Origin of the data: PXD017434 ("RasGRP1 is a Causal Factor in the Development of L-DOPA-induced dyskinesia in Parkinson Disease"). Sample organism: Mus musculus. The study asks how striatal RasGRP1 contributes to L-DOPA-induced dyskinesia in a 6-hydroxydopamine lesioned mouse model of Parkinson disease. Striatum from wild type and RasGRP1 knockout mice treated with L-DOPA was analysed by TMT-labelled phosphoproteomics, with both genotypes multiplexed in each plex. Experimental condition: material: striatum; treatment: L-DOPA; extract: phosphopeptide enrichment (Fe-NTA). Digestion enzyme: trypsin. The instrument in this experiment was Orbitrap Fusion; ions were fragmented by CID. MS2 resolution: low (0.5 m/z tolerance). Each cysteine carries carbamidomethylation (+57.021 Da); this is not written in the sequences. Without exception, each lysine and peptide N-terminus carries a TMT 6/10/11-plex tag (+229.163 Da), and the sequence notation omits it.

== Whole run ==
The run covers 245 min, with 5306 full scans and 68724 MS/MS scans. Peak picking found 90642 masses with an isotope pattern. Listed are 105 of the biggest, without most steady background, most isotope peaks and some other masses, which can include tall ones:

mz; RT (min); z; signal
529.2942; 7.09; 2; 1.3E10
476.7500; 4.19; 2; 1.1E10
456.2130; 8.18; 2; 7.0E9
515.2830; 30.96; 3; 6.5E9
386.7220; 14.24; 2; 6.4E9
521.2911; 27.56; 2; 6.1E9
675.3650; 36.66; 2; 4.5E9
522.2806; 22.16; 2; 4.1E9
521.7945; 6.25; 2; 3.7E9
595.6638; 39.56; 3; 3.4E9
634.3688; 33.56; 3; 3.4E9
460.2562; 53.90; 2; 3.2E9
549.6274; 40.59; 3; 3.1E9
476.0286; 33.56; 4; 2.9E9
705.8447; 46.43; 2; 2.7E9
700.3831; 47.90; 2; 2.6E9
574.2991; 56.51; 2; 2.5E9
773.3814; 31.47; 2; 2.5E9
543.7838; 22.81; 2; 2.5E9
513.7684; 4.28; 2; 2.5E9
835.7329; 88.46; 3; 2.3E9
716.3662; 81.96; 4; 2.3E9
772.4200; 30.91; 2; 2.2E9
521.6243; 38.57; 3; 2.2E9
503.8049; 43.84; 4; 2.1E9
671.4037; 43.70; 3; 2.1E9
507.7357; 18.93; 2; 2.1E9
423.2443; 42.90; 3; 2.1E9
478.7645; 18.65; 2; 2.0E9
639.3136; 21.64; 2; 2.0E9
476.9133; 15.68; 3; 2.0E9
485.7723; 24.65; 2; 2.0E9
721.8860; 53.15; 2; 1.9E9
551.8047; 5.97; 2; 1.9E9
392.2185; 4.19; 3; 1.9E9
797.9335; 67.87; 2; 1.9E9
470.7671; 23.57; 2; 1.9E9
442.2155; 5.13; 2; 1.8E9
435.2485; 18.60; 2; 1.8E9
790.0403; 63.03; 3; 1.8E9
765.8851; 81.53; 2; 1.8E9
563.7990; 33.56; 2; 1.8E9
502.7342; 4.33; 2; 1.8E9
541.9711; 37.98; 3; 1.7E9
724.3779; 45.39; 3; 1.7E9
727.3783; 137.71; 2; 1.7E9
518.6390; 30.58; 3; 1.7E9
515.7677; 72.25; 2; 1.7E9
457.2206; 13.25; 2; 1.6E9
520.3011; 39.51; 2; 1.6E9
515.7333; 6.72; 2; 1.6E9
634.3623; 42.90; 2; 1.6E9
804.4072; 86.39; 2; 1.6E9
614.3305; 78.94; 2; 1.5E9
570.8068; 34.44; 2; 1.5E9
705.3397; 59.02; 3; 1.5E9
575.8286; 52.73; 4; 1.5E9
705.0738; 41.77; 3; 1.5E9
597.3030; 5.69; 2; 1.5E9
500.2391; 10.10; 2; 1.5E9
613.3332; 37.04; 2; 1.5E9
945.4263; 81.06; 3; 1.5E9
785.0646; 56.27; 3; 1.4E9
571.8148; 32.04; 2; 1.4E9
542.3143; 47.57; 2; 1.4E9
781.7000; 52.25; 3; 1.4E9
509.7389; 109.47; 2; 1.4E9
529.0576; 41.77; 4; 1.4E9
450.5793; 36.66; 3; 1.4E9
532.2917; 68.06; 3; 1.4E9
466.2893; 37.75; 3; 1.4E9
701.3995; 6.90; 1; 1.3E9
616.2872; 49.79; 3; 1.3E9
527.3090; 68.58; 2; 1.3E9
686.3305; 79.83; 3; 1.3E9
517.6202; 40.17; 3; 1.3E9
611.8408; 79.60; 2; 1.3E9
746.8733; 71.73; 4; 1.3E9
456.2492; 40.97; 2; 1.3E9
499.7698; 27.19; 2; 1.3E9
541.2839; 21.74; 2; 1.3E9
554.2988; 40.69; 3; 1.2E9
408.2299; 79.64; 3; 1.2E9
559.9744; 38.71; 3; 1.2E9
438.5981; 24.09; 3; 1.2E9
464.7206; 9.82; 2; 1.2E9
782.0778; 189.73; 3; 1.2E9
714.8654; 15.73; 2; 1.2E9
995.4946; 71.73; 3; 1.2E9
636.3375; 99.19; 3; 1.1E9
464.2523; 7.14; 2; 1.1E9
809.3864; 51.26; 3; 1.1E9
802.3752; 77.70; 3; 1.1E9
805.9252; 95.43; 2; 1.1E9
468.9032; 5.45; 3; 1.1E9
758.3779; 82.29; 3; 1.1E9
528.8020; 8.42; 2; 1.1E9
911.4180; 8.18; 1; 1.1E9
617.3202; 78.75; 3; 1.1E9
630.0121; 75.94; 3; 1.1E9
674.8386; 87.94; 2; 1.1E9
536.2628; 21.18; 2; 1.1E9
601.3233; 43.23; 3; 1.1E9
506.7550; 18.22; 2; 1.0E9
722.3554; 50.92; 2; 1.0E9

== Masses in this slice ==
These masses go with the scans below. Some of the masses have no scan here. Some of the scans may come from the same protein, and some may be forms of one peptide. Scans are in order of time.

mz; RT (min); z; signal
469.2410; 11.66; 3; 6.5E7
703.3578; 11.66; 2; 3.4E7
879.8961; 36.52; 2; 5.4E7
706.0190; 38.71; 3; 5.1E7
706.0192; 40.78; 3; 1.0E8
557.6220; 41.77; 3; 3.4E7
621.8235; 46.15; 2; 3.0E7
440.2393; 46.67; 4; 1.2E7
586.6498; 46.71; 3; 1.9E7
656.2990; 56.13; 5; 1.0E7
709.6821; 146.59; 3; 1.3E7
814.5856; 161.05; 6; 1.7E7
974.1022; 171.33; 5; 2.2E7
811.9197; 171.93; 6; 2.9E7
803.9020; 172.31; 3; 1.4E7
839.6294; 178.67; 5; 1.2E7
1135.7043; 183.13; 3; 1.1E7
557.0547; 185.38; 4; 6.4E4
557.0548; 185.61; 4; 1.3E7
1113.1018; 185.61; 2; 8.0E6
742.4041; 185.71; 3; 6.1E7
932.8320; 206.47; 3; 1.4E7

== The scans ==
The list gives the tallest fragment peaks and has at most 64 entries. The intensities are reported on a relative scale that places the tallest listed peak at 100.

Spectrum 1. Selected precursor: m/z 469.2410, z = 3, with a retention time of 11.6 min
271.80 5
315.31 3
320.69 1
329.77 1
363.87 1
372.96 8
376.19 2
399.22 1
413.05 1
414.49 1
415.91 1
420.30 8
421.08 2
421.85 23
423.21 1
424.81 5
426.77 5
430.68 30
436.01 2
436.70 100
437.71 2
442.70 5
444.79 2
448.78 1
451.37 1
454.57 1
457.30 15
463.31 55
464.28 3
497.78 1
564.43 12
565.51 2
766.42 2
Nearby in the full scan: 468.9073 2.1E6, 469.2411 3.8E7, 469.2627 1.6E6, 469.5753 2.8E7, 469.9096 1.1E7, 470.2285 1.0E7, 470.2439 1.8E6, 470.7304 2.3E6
ID: RSS[Phospho]SDTSK
Estimated probability: 50%
Could also be: RS[Phospho]SSDTSK, probability 50%
Localization is not certain.
From: Synaptotagmin-17 (Syt17, Q920M7)
Matched peaks under the best match: y1 +K (376.19), y2 +S (463.31), y3 +T (564.43), b5(2+) (421.85), b3-98(2+) (271.80), b4-98(2+) (315.31), b5-98(2+) (372.96), parent-98(3+) (436.70), y2+i (464.28), y3+i (565.51)

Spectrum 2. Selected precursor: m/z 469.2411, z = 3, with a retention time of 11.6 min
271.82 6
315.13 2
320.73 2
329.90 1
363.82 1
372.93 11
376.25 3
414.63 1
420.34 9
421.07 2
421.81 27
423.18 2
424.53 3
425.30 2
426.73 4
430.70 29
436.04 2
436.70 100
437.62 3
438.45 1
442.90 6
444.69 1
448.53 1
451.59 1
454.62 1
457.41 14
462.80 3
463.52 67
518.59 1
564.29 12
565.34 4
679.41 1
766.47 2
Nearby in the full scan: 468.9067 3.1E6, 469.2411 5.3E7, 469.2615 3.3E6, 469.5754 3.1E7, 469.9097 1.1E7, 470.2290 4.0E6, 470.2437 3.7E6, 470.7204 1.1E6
ID: RS[Phospho]SSDTSK
Estimated probability: 50%
Could also be: RSS[Phospho]SDTSK, probability 45%
Localization is not certain.
From: Synaptotagmin-17 (Syt17, Q920M7)
Matched peaks under the best match: y1 +K (376.25), y3 +TS (564.29), b3(2+) +RS[Phospho]S (320.73), b5(2+) +SD (421.81), b3-98(2+) (271.82), b4-98(2+) (315.13), b5-98(2+) (372.93), parent-98(3+) (436.70), y3+i (565.34)

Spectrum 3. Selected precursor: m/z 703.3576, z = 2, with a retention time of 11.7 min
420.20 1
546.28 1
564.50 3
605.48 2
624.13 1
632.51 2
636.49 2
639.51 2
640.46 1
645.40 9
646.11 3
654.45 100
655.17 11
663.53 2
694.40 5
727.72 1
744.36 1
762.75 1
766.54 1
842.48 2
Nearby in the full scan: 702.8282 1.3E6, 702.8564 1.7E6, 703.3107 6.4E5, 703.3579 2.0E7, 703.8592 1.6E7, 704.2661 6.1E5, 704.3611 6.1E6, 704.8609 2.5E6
ID: RS[Phospho]SSDTSK
Estimated probability: 45%
Could also be: RSS[Phospho]SDTSK, probability 40%
Localization is not certain.
From: Synaptotagmin-17 (Syt17, Q920M7)
Matched peaks under the best match: y3 +TSK (564.50), b5 (842.48), parent-98(2+) (654.45), parent-18(2+) (694.40)

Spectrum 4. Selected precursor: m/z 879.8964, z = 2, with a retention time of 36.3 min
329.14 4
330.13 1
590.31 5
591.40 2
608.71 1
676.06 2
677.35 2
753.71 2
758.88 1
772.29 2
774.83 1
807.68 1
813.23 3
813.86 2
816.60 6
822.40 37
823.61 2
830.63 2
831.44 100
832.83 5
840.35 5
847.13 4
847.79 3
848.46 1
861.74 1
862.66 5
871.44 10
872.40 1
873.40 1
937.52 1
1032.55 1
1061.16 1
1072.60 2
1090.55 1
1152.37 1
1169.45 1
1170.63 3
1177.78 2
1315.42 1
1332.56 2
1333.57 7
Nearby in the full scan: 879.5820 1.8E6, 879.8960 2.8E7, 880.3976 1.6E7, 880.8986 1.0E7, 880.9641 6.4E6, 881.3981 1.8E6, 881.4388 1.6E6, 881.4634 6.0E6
ID: STGDSQNLGSSS[Phospho]PGR
Estimated probability: 60%
Could also be: STGDSQNLGS[Phospho]SSPGR, probability 15%; STGDSQNLGSS[Phospho]SPGR, probability 15%
Localization is not certain.
From: Growth arrest-specific protein 7 (Gas7, Q60780)
Matched peaks under the best match: y3 +PGR (329.14), y8 (840.35), b4 (590.31), b8 (1032.55), y8-18 (822.40), b12-98 (1332.56), b4+i (591.40)

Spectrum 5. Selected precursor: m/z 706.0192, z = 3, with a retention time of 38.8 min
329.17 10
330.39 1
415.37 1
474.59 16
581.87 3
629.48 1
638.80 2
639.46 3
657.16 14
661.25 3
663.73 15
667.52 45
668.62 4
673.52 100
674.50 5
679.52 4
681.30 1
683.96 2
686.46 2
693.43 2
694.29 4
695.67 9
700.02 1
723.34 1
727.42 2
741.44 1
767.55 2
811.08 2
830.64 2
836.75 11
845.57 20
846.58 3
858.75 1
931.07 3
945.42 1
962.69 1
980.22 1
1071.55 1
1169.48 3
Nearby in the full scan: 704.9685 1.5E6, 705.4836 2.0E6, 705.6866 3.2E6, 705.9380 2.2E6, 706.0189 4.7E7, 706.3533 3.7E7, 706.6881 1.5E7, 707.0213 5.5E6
ID: KSTGDSQNLGSSS[Phospho]PGR
Estimated probability: 90%
Could also be: KSTGDSQNLGSS[Phospho]SPGR, probability 5%
Localization is not certain.
From: Growth arrest-specific protein 7 (Gas7, Q60780)
Matched peaks under the best match: y3 +PGR (329.17), y7 (727.42), y11 (1169.48), b5(2+) (474.59), b7(2+) +SQ (581.87), b8(2+) +N (638.80), b9(2+) +L (695.67), y11-98 (1071.55), b13-98(2+) (845.57), parent-98(3+) (673.52)

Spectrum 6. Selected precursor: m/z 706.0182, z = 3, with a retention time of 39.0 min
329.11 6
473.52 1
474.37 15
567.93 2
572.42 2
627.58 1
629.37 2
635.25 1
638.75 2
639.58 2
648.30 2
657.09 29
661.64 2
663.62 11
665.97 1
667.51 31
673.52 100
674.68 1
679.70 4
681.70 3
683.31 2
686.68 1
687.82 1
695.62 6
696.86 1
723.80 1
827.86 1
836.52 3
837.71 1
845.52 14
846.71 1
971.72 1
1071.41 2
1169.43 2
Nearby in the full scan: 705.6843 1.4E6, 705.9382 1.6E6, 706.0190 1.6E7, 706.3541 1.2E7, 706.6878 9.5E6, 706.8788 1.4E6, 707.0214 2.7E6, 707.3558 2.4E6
The same precursor as scan 5 and at about the same time. Recurring here: that scan's b5(2+), b8(2+), b9(2+), y3 and y11.
ID: KSTGDSQNLGSSS[Phospho]PGR
Estimated probability: 75%
Could also be: KSTGDSQNLGS[Phospho]SSPGR, probability 10%; KSTGDSQNLGSS[Phospho]SPGR, probability 5%
Localization is not certain.
From: Growth arrest-specific protein 7 (Gas7, Q60780)
Matched peaks under the best match: y3 +PGR (329.11), y11 (1169.43), b5(2+) (474.37), b8(2+) +SQN (638.75), b9(2+) +L (695.62), y6-98 (572.42), y11-98 (1071.41), b13-98(2+) (845.52), parent-98(3+) (673.52)

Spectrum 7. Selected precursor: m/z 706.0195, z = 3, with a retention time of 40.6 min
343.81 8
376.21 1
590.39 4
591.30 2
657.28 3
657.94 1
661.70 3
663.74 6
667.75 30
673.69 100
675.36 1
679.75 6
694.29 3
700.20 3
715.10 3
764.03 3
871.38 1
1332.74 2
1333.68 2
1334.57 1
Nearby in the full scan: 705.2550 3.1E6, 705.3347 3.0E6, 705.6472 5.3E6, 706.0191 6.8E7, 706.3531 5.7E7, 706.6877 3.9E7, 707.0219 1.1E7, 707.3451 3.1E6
ID: STGDSQNLGSSS[Phospho]PGRK
Estimated probability: 40%
Could also be: STGDSQNLGS[Phospho]SSPGRK, probability 5%; STGDSQNLGSS[Phospho]SPGRK, probability 5%; STGDS[Phospho]QNLGSSSPGRK, probability 5%
Localization is not certain.
From: Growth arrest-specific protein 7 (Gas7, Q60780), if the peptide is right
Matched peaks under the best match: y1 +K (376.21), y4(2+) +PGR (343.81), y12(2+) (764.03), b4 (590.39), y12-98(2+) (715.10), b12-98 (1332.74), parent-98(3+) (673.69), parent-18(3+) (700.20), b4+i (591.30)

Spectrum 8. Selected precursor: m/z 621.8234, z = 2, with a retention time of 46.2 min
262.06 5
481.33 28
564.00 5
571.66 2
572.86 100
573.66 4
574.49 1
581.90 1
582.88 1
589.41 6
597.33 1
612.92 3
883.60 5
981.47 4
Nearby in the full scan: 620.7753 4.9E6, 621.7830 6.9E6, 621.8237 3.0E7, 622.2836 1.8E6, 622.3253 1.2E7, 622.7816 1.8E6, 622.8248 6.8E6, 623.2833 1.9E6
ID: RISS[Phospho]LDSR
Estimated probability: 30%
Could also be: RIS[Phospho]SLDSR, probability 30%
Localization is not certain.
From: Synaptotagmin-17 (Syt17, Q920M7), if the peptide is right
Matched peaks under the best match: y2 +SR (262.06), b6 (981.47), b2-18 (481.33), b6-98 (883.60), parent-98(2+) (572.86), parent-18(2+) (612.92)

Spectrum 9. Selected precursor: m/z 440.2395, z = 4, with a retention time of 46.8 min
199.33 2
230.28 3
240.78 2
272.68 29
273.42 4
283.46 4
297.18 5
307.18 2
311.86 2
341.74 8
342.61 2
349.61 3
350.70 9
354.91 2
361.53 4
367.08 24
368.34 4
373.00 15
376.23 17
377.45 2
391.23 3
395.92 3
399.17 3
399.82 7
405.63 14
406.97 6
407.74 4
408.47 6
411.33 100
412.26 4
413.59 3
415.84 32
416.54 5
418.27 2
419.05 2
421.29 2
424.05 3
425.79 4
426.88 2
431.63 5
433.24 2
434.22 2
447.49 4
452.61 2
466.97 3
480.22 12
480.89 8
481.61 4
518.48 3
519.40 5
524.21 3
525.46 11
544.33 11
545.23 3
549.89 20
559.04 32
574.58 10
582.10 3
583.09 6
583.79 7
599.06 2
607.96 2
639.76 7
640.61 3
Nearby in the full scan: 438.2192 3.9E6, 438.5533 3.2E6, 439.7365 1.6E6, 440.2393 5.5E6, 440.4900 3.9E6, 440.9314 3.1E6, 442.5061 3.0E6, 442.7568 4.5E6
ID: HLLETHSS[Phospho]PAK
Estimated probability: 98%
From: Aftiphilin (Aftph, Q80WT5)
Matched peaks: y1 +K (376.23), y3 +PA (544.33), y3(2+) (272.68), b1 +H (367.08), b2 +L (480.22), b6(2+) (480.89), y5-98(2+) (350.70), b8-98(2+) (559.04), b8-98(3+) (373.00), parent-98(4+) (415.84), y3+i (545.23)

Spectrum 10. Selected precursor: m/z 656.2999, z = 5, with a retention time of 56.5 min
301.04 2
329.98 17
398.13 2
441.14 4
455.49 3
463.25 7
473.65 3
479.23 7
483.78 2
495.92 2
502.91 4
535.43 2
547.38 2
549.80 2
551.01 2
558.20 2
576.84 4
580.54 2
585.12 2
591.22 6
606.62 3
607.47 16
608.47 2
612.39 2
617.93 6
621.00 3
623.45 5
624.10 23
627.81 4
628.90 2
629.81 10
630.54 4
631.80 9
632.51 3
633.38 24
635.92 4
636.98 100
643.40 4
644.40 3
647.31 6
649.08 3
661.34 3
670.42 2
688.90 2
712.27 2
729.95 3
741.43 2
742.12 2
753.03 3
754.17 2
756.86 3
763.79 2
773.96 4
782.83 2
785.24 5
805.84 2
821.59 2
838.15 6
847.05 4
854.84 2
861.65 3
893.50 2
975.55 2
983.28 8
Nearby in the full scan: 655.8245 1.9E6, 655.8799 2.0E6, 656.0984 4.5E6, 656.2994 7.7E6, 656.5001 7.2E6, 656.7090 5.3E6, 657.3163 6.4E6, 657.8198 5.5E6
ID: unassigned

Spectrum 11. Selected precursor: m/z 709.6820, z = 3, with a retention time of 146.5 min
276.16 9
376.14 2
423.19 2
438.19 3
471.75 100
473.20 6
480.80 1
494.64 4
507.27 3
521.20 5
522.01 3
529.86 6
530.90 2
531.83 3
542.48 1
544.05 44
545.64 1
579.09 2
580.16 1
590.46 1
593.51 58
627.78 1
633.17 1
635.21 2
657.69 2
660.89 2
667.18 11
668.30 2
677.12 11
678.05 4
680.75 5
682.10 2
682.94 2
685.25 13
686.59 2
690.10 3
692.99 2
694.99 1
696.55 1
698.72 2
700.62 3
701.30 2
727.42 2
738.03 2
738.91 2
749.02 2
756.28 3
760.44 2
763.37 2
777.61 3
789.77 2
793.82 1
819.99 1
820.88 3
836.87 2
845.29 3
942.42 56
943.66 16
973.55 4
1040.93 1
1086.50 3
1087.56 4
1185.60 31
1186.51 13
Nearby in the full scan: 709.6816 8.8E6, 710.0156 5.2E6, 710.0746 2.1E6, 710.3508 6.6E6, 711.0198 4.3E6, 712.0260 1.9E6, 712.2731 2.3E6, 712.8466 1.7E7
ID: YLTAS[Phospho]QLVPPDNQDTR
Estimated probability: 75%
Could also be: YLT[Phospho]ASQLVPPDNQDTR, probability 20%
Localization is not certain.
From: Phosphatidylinositol 4-kinase alpha (Pi4ka, E9Q3L2)
Matched peaks under the best match: y2 +TR (276.16), y8 (942.42), y8(2+) (471.75), y9(2+) +V (521.20), b6 (973.55), b7 +L (1086.50), b8 +V (1185.60), b8(2+) (593.51), b8-98 (1087.56), b8-98(2+) or b7(2+) (544.05), parent-98(3+) (677.12), b8+i (1186.51)

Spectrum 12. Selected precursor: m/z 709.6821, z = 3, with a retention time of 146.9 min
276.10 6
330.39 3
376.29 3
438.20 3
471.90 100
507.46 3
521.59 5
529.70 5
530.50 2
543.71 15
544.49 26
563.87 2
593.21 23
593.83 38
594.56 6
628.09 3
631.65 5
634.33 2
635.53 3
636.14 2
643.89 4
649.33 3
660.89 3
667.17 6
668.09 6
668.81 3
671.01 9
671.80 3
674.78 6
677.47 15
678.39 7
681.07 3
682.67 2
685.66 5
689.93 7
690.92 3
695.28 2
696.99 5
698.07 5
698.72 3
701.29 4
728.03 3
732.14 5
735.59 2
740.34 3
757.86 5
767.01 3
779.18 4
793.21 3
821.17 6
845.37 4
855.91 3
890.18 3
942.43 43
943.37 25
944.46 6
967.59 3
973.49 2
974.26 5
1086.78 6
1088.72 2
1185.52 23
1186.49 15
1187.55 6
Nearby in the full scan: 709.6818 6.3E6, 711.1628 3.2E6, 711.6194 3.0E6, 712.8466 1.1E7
ID: YLTAS[Phospho]QLVPPDNQDTR
Estimated probability: 75%
Could also be: YLT[Phospho]ASQLVPPDNQDTR, probability 15%
Localization is not certain.
From: Phosphatidylinositol 4-kinase alpha (Pi4ka, E9Q3L2)
Matched peaks under the best match: y2 +TR (276.10), y8 (942.43), y8(2+) (471.90), b6 (973.49), b8 +LV (1185.52), b8-98(2+) (544.49), b8(2+) or b9-98(2+) (593.21), parent-98(3+) (677.47), y8+i (943.37), b8+i (1186.49)

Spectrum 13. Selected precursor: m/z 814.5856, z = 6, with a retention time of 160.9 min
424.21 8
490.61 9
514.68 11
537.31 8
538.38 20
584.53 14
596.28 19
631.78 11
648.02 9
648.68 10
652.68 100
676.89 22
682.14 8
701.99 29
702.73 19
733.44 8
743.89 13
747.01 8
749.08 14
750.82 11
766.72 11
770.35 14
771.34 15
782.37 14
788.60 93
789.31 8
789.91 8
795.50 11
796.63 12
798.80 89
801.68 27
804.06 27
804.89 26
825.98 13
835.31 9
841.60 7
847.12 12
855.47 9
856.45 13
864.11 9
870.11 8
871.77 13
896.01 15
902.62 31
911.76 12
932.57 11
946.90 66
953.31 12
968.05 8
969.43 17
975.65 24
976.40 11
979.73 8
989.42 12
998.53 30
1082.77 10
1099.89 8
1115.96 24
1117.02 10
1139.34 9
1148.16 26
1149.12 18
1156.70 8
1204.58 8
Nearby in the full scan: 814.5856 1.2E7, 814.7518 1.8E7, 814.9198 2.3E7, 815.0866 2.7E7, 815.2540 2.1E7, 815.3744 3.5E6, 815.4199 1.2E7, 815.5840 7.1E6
ID: GSYM[Oxidation]EVEDNRS[Phospho]QVETEDLILKPGVVHVIDIDRGEEK
Estimated probability: 45%
Could also be: GSYM[Oxidation]EVEDNRSQVET[Phospho]EDLILKPGVVHVIDIDRGEEK, probability 25%; GS[Phospho]YM[Oxidation]EVEDNRSQVETEDLILKPGVVHVIDIDRGEEK, probability 15%; GSY[Phospho]M[Oxidation]EVEDNRSQVETEDLILKPGVVHVIDIDRGEEK, probability 5%
Localization is not certain.
From: Aquaporin-4 (Aqp4, A0A5F8MQ17)
Matched peaks under the best match: y5(2+) (424.21), y9(2+) (652.68), y10(2+) +V (701.99), y15(2+) (946.90), b3 +GSY (537.31), b8 (1156.70), b14(2+) (975.65), b17(2+) +TED (1148.16), b18(2+) +L (1204.58)

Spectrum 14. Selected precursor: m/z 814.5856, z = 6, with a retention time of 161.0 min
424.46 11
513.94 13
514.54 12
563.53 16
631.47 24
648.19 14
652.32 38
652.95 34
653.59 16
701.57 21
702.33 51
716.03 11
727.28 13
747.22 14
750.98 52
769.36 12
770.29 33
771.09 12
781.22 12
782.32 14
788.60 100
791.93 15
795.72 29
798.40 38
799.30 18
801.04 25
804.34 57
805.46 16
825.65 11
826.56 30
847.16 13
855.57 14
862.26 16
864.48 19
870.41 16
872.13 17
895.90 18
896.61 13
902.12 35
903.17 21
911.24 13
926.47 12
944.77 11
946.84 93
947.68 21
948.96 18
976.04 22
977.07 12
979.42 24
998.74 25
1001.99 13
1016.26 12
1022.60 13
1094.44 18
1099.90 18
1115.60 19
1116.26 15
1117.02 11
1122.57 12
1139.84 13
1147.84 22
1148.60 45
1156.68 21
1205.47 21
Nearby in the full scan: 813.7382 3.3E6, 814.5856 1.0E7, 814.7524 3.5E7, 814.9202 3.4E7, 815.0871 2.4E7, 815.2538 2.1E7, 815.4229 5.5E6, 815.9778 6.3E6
ID: GS[Phospho]YM[Oxidation]EVEDNRSQVETEDLILKPGVVHVIDIDRGEEK
Estimated probability: 40%
Could also be: GSYM[Oxidation]EVEDNRS[Phospho]QVETEDLILKPGVVHVIDIDRGEEK, probability 35%; GSYM[Oxidation]EVEDNRSQVET[Phospho]EDLILKPGVVHVIDIDRGEEK, probability 10%
Localization is not certain.
From: Aquaporin-4 (Aqp4, A0A5F8MQ17)
Matched peaks under the best match: y5(2+) (424.46), y9(2+) (652.32), y15(2+) (946.84), y20(3+) (902.12), b14-98(2+) (926.47), parent-98(6+) (798.40)

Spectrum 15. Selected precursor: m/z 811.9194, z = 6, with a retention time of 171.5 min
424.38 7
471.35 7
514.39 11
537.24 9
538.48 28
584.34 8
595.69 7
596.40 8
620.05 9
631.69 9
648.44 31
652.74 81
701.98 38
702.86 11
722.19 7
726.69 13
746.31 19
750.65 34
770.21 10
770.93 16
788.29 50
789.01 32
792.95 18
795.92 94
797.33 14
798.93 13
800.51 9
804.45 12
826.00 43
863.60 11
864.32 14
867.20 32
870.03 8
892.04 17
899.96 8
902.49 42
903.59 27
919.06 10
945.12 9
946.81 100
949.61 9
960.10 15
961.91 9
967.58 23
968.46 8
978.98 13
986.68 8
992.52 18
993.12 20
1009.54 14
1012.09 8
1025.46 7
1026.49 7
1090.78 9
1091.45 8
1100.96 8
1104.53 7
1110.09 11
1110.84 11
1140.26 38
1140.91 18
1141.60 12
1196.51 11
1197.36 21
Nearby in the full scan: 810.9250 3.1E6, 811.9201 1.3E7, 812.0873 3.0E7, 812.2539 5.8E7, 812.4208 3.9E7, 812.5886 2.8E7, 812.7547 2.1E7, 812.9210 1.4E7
ID: GSYMEVEDNRS[Phospho]QVETEDLILKPGVVHVIDIDRGEEK
Estimated probability: 85%
Could also be: GSYMEVEDNRSQVET[Phospho]EDLILKPGVVHVIDIDRGEEK, probability 10%
Localization is not certain.
From: Aquaporin-4 (Aqp4, A0A5F8MQ17)
Matched peaks under the best match: y5(2+) (424.38), y7(2+) +ID (538.48), y8(2+) +D (595.69), y10(2+) +VI (701.98), y15(2+) (946.81), y18(3+) +ILK (826.00), y21(3+) +EDL (945.12), b3 +GSY (537.24), b5 +ME (797.33), b7 +VE (1025.46), b14(2+) (967.58), b18(2+) (1196.51), b12-98(2+) (804.45), b17(2+) or b8 (1140.26), parent-98(6+) (795.92)

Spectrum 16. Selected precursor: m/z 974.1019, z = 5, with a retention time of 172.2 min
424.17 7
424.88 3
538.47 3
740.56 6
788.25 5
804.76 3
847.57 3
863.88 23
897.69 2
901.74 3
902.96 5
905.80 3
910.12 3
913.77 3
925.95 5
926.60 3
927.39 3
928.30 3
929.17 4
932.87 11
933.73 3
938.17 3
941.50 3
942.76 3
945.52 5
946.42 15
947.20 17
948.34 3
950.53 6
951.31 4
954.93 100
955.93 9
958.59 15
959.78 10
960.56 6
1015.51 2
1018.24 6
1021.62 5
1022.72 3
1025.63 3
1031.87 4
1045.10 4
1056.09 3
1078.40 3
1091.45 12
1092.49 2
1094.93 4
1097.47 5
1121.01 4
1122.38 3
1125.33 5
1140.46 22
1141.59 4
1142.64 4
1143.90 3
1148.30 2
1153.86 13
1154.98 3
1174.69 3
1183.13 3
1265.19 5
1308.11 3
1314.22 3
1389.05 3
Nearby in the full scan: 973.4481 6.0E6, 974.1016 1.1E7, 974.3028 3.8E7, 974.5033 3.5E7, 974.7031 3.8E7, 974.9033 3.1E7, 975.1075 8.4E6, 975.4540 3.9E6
ID: GSYMEVEDNRS[Phospho]QVETEDLILKPGVVHVIDIDRGEEK
Estimated probability: 55%
Could also be: GSYMEVEDNRSQVET[Phospho]EDLILKPGVVHVIDIDRGEEK, probability 20%; GS[Phospho]YMEVEDNRSQVETEDLILKPGVVHVIDIDRGEEK, probability 10%
Localization is not certain.
From: Aquaporin-4 (Aqp4, A0A5F8MQ17)
Matched peaks under the best match: y5 (847.57), y15(2+) (946.42), y19(3+) (863.88), b7 (1025.63), b8 +D (1140.46), b11-98(2+) (740.56), b14-18(2+) (958.59), b17-98(2+) or y25-18(3+) (1091.45), parent-98(5+) (954.93), b8+i (1141.59)

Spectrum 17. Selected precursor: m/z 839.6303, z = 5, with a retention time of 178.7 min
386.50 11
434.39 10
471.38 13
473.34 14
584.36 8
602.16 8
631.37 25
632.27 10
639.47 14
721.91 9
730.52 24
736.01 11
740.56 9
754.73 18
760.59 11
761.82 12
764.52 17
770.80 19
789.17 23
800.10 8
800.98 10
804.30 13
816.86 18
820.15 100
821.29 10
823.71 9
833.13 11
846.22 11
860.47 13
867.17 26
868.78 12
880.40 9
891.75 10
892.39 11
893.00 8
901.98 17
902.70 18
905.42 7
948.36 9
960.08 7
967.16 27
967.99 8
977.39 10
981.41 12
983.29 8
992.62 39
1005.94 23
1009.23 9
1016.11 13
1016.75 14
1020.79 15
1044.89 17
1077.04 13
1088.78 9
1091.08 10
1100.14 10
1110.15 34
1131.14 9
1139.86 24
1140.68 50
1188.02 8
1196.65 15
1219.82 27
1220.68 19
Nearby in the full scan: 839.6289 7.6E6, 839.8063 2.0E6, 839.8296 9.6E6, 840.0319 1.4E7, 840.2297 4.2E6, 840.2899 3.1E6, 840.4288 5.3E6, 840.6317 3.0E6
ID: GSYMEVEDNRS[Phospho]QVETEDLILKPGVVHVIDIDR
Estimated probability: 45%
Could also be: GS[Phospho]YMEVEDNRSQVETEDLILKPGVVHVIDIDR, probability 30%; GSY[Phospho]MEVEDNRSQVETEDLILKPGVVHVIDIDR, probability 15%
Localization is not certain.
From: Aquaporin-4 (Aqp4, A0A5F8MQ17)
Matched peaks under the best match: y5 (631.37), y6 +V (730.52), y11 (1219.82), y16(2+) (1016.11), b8 (1140.68), b18(2+) (1196.65), b25(3+) (1110.15), b11-98(2+) (740.56), b17-98(2+) (1091.08), b21-98(3+) (960.08), b21(3+) or b22-98(3+) (992.62), y18(2+) or b17-18(2+) (1131.14), parent-98(5+) (820.15), y5+i (632.27), y11+i (1220.68)

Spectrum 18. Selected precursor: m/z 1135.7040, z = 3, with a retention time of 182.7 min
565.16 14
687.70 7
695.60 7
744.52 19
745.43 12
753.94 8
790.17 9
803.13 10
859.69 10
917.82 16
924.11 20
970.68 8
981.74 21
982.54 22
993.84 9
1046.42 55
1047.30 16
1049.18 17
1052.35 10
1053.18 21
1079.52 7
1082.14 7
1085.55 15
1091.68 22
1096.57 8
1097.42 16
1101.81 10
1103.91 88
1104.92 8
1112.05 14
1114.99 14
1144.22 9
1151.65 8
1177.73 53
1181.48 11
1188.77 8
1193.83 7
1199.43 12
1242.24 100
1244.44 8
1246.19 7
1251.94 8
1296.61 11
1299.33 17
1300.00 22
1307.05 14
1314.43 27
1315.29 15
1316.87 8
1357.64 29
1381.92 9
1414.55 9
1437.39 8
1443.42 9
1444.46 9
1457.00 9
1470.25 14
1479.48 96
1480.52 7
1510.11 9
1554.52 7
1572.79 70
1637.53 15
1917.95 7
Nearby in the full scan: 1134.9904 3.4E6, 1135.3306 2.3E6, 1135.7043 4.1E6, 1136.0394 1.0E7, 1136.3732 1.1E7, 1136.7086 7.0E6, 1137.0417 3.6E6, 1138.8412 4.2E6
ID: AIHS[Phospho]S[Phospho]DEDEDDDDEEDFEDDDEWED
Estimated probability: 99%
From: Actin nucleation-promoting factor WASL (Wasl, Q91YD9)
Matched peaks: y8 (1052.35), y9 +F (1199.43), y10 +D (1314.43), y11 +E (1443.42), b7(2+) (565.16), b8 +D (1244.44), b9(2+) +E (687.70), b12(2+) +DDD (859.69), b14(2+) +DE (981.74), b15(2+) +E (1046.42), b16(2+) +D (1103.91), b17(2+) +F (1177.73), b18(2+) +E (1242.24), b19(2+) +D (1299.33), b21(2+) +DD (1414.55), y6-18 (790.17), y9-18 (1181.48), y12-18 (1554.52), y20-18(2+) (1251.94), b10-98(2+) (695.60), y10+i (1315.29), y11+i (1444.46)

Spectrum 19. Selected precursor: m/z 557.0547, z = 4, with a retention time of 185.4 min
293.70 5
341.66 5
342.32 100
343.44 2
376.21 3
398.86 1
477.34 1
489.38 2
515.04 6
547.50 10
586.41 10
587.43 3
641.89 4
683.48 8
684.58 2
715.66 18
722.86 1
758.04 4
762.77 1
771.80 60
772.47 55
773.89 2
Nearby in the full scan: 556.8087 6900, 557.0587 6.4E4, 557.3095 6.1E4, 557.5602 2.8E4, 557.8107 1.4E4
ID: RDSLDLAS[Phospho]DFLPPIK
Estimated probability: 95%
From: Aquaporin-4 (Aqp4, A0A5F8MQ17)
Matched peaks: y1 +K (376.21), y2 +I (489.38), y3 +P (586.41), y3(2+) (293.70), y4(2+) +P (342.32), b9(2+) (641.89), b10(2+) +F (715.66), b11(2+) or b12-98(2+) (771.80), y3+i (587.43)

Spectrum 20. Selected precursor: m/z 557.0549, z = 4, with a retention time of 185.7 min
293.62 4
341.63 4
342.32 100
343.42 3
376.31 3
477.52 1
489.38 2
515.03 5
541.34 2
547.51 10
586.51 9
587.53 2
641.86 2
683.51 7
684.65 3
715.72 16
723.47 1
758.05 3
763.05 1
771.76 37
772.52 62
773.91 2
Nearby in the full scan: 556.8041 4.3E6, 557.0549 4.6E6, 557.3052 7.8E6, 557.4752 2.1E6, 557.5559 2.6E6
Same precursor as scan 19 and at about the same time. The peaks in common include that scan's b9(2+), b10(2+), y1, y3 and y4(2+).
ID: RDSLDLAS[Phospho]DFLPPIK
Estimated probability: 90%
Could also be: RDS[Phospho]LDLASDFLPPIK, probability 10%
Localization is not certain.
From: Aquaporin-4 (Aqp4, A0A5F8MQ17)
Matched peaks under the best match: y1 +K (376.31), y3 +PI (586.51), y4(2+) +P (342.32), b9(2+) (641.86), b10(2+) +F (715.72), b11(2+) or b12-98(2+) (771.76), y3+i (587.53)

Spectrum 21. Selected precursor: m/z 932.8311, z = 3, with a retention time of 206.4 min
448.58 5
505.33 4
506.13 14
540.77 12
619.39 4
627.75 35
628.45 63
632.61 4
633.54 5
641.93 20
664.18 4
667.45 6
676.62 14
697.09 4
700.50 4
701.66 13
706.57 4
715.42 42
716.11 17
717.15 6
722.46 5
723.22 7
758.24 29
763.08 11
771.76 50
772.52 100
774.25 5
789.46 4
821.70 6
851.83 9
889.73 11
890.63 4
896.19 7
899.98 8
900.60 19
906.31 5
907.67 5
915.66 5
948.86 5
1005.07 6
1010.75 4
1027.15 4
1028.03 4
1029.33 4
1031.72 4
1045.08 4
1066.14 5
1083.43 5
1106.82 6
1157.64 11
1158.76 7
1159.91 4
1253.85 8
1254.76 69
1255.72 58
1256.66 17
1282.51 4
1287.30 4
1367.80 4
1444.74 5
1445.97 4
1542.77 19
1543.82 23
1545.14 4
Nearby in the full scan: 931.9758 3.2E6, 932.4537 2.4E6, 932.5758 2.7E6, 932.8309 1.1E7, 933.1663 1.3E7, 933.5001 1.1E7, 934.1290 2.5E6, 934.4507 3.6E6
Against scan 20, this peptide measures about 571.28 Da heavier. Shared peaks include that scan's b9(2+) and b10(2+). Moved by the same mass, divided by the ion's charge: scan 20's y3 to 1157.64 (y8 here), y4(2+) to 627.75 (y9(2+) here).
ID: RDS[Phospho]LDLASDFLPPIKETDLL
Estimated probability: 85%
Could also be: RDSLDLAS[Phospho]DFLPPIKETDLL, probability 5%
Localization is not certain.
From: Aquaporin-4 (Aqp4, A0A5F8MQ17)
Matched peaks under the best match: y8 (1157.64), y9 +P (1254.76), y9(2+) (627.75), y10 +L (1367.80), y11(2+) +F (758.24), b6(2+) (505.33), b7(2+) +A (540.77), b9 +SD (1282.51), b9(2+) (641.93), b10(2+) +F (715.42), b11 +L (1542.77), b18(3+) (851.83), b11-98 (1444.74), b11-98(2+) (723.22), b11-18(2+) (763.08), b11(2+) or b12-98(2+) (771.76), parent-98(3+) (900.60), y8+i (1158.76), y9+i (1255.72)

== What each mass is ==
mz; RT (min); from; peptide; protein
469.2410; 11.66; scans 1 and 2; RS[Phospho]SSDTSK (site uncertain); Syt17
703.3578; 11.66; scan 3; RS[Phospho]SSDTSK (site uncertain); Syt17
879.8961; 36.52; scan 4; STGDSQNLGSSS[Phospho]PGR (site uncertain); Gas7
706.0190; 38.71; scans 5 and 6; KSTGDSQNLGSSS[Phospho]PGR (site uncertain); Gas7
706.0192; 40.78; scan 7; STGDSQNLGSSS[Phospho]PGRK (only a guess); Gas7, if the peptide is right
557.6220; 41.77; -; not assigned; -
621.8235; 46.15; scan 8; RISS[Phospho]LDSR (only a guess); Syt17, if the peptide is right
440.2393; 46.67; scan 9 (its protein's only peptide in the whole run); HLLETHSS[Phospho]PAK; Aftph (rests on one peptide)
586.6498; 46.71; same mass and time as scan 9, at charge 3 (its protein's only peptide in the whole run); HLLETHSS[Phospho]PAK; Aftph (rests on one peptide)
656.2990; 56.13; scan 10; not assigned; -
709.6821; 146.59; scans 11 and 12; YLTAS[Phospho]QLVPPDNQDTR (site uncertain); Pi4ka
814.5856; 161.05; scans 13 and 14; GSYM[Oxidation]EVEDNRS[Phospho]QVETEDLILKPGVVHVIDIDRGEEK (site uncertain); Aqp4
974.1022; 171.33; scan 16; GSYMEVEDNRS[Phospho]QVETEDLILKPGVVHVIDIDRGEEK (site uncertain); Aqp4
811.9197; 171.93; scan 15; GSYMEVEDNRS[Phospho]QVETEDLILKPGVVHVIDIDRGEEK (site uncertain); Aqp4
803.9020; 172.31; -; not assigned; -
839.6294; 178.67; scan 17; GSYMEVEDNRS[Phospho]QVETEDLILKPGVVHVIDIDR (site uncertain); Aqp4
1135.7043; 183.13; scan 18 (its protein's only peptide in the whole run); AIHS[Phospho]S[Phospho]DEDEDDDDEEDFEDDDEWED; Wasl (rests on one peptide)
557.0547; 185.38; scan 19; RDSLDLAS[Phospho]DFLPPIK; Aqp4
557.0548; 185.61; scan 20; RDSLDLAS[Phospho]DFLPPIK (site uncertain); Aqp4
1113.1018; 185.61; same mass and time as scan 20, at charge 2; RDSLDLAS[Phospho]DFLPPIK (site uncertain); Aqp4
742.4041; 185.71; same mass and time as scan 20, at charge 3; RDSLDLAS[Phospho]DFLPPIK (site uncertain); Aqp4
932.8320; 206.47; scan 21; RDS[Phospho]LDLASDFLPPIKETDLL (site uncertain); Aqp4

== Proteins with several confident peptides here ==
- Scans 4, 5 and 6: 2 peptides of Growth arrest-specific protein 7 (Gas7, Q60780). These scans cover residues 96-111 of its 421 residues. Scan 7 may belong here too.
- Scans 13, 14, 15, 16, 17, 19, 20 and 21: 4 peptides of Aquaporin-4 (Aqp4, A0A5F8MQ17). These scans cover residues 253-288 and 311-330 of its 330 residues.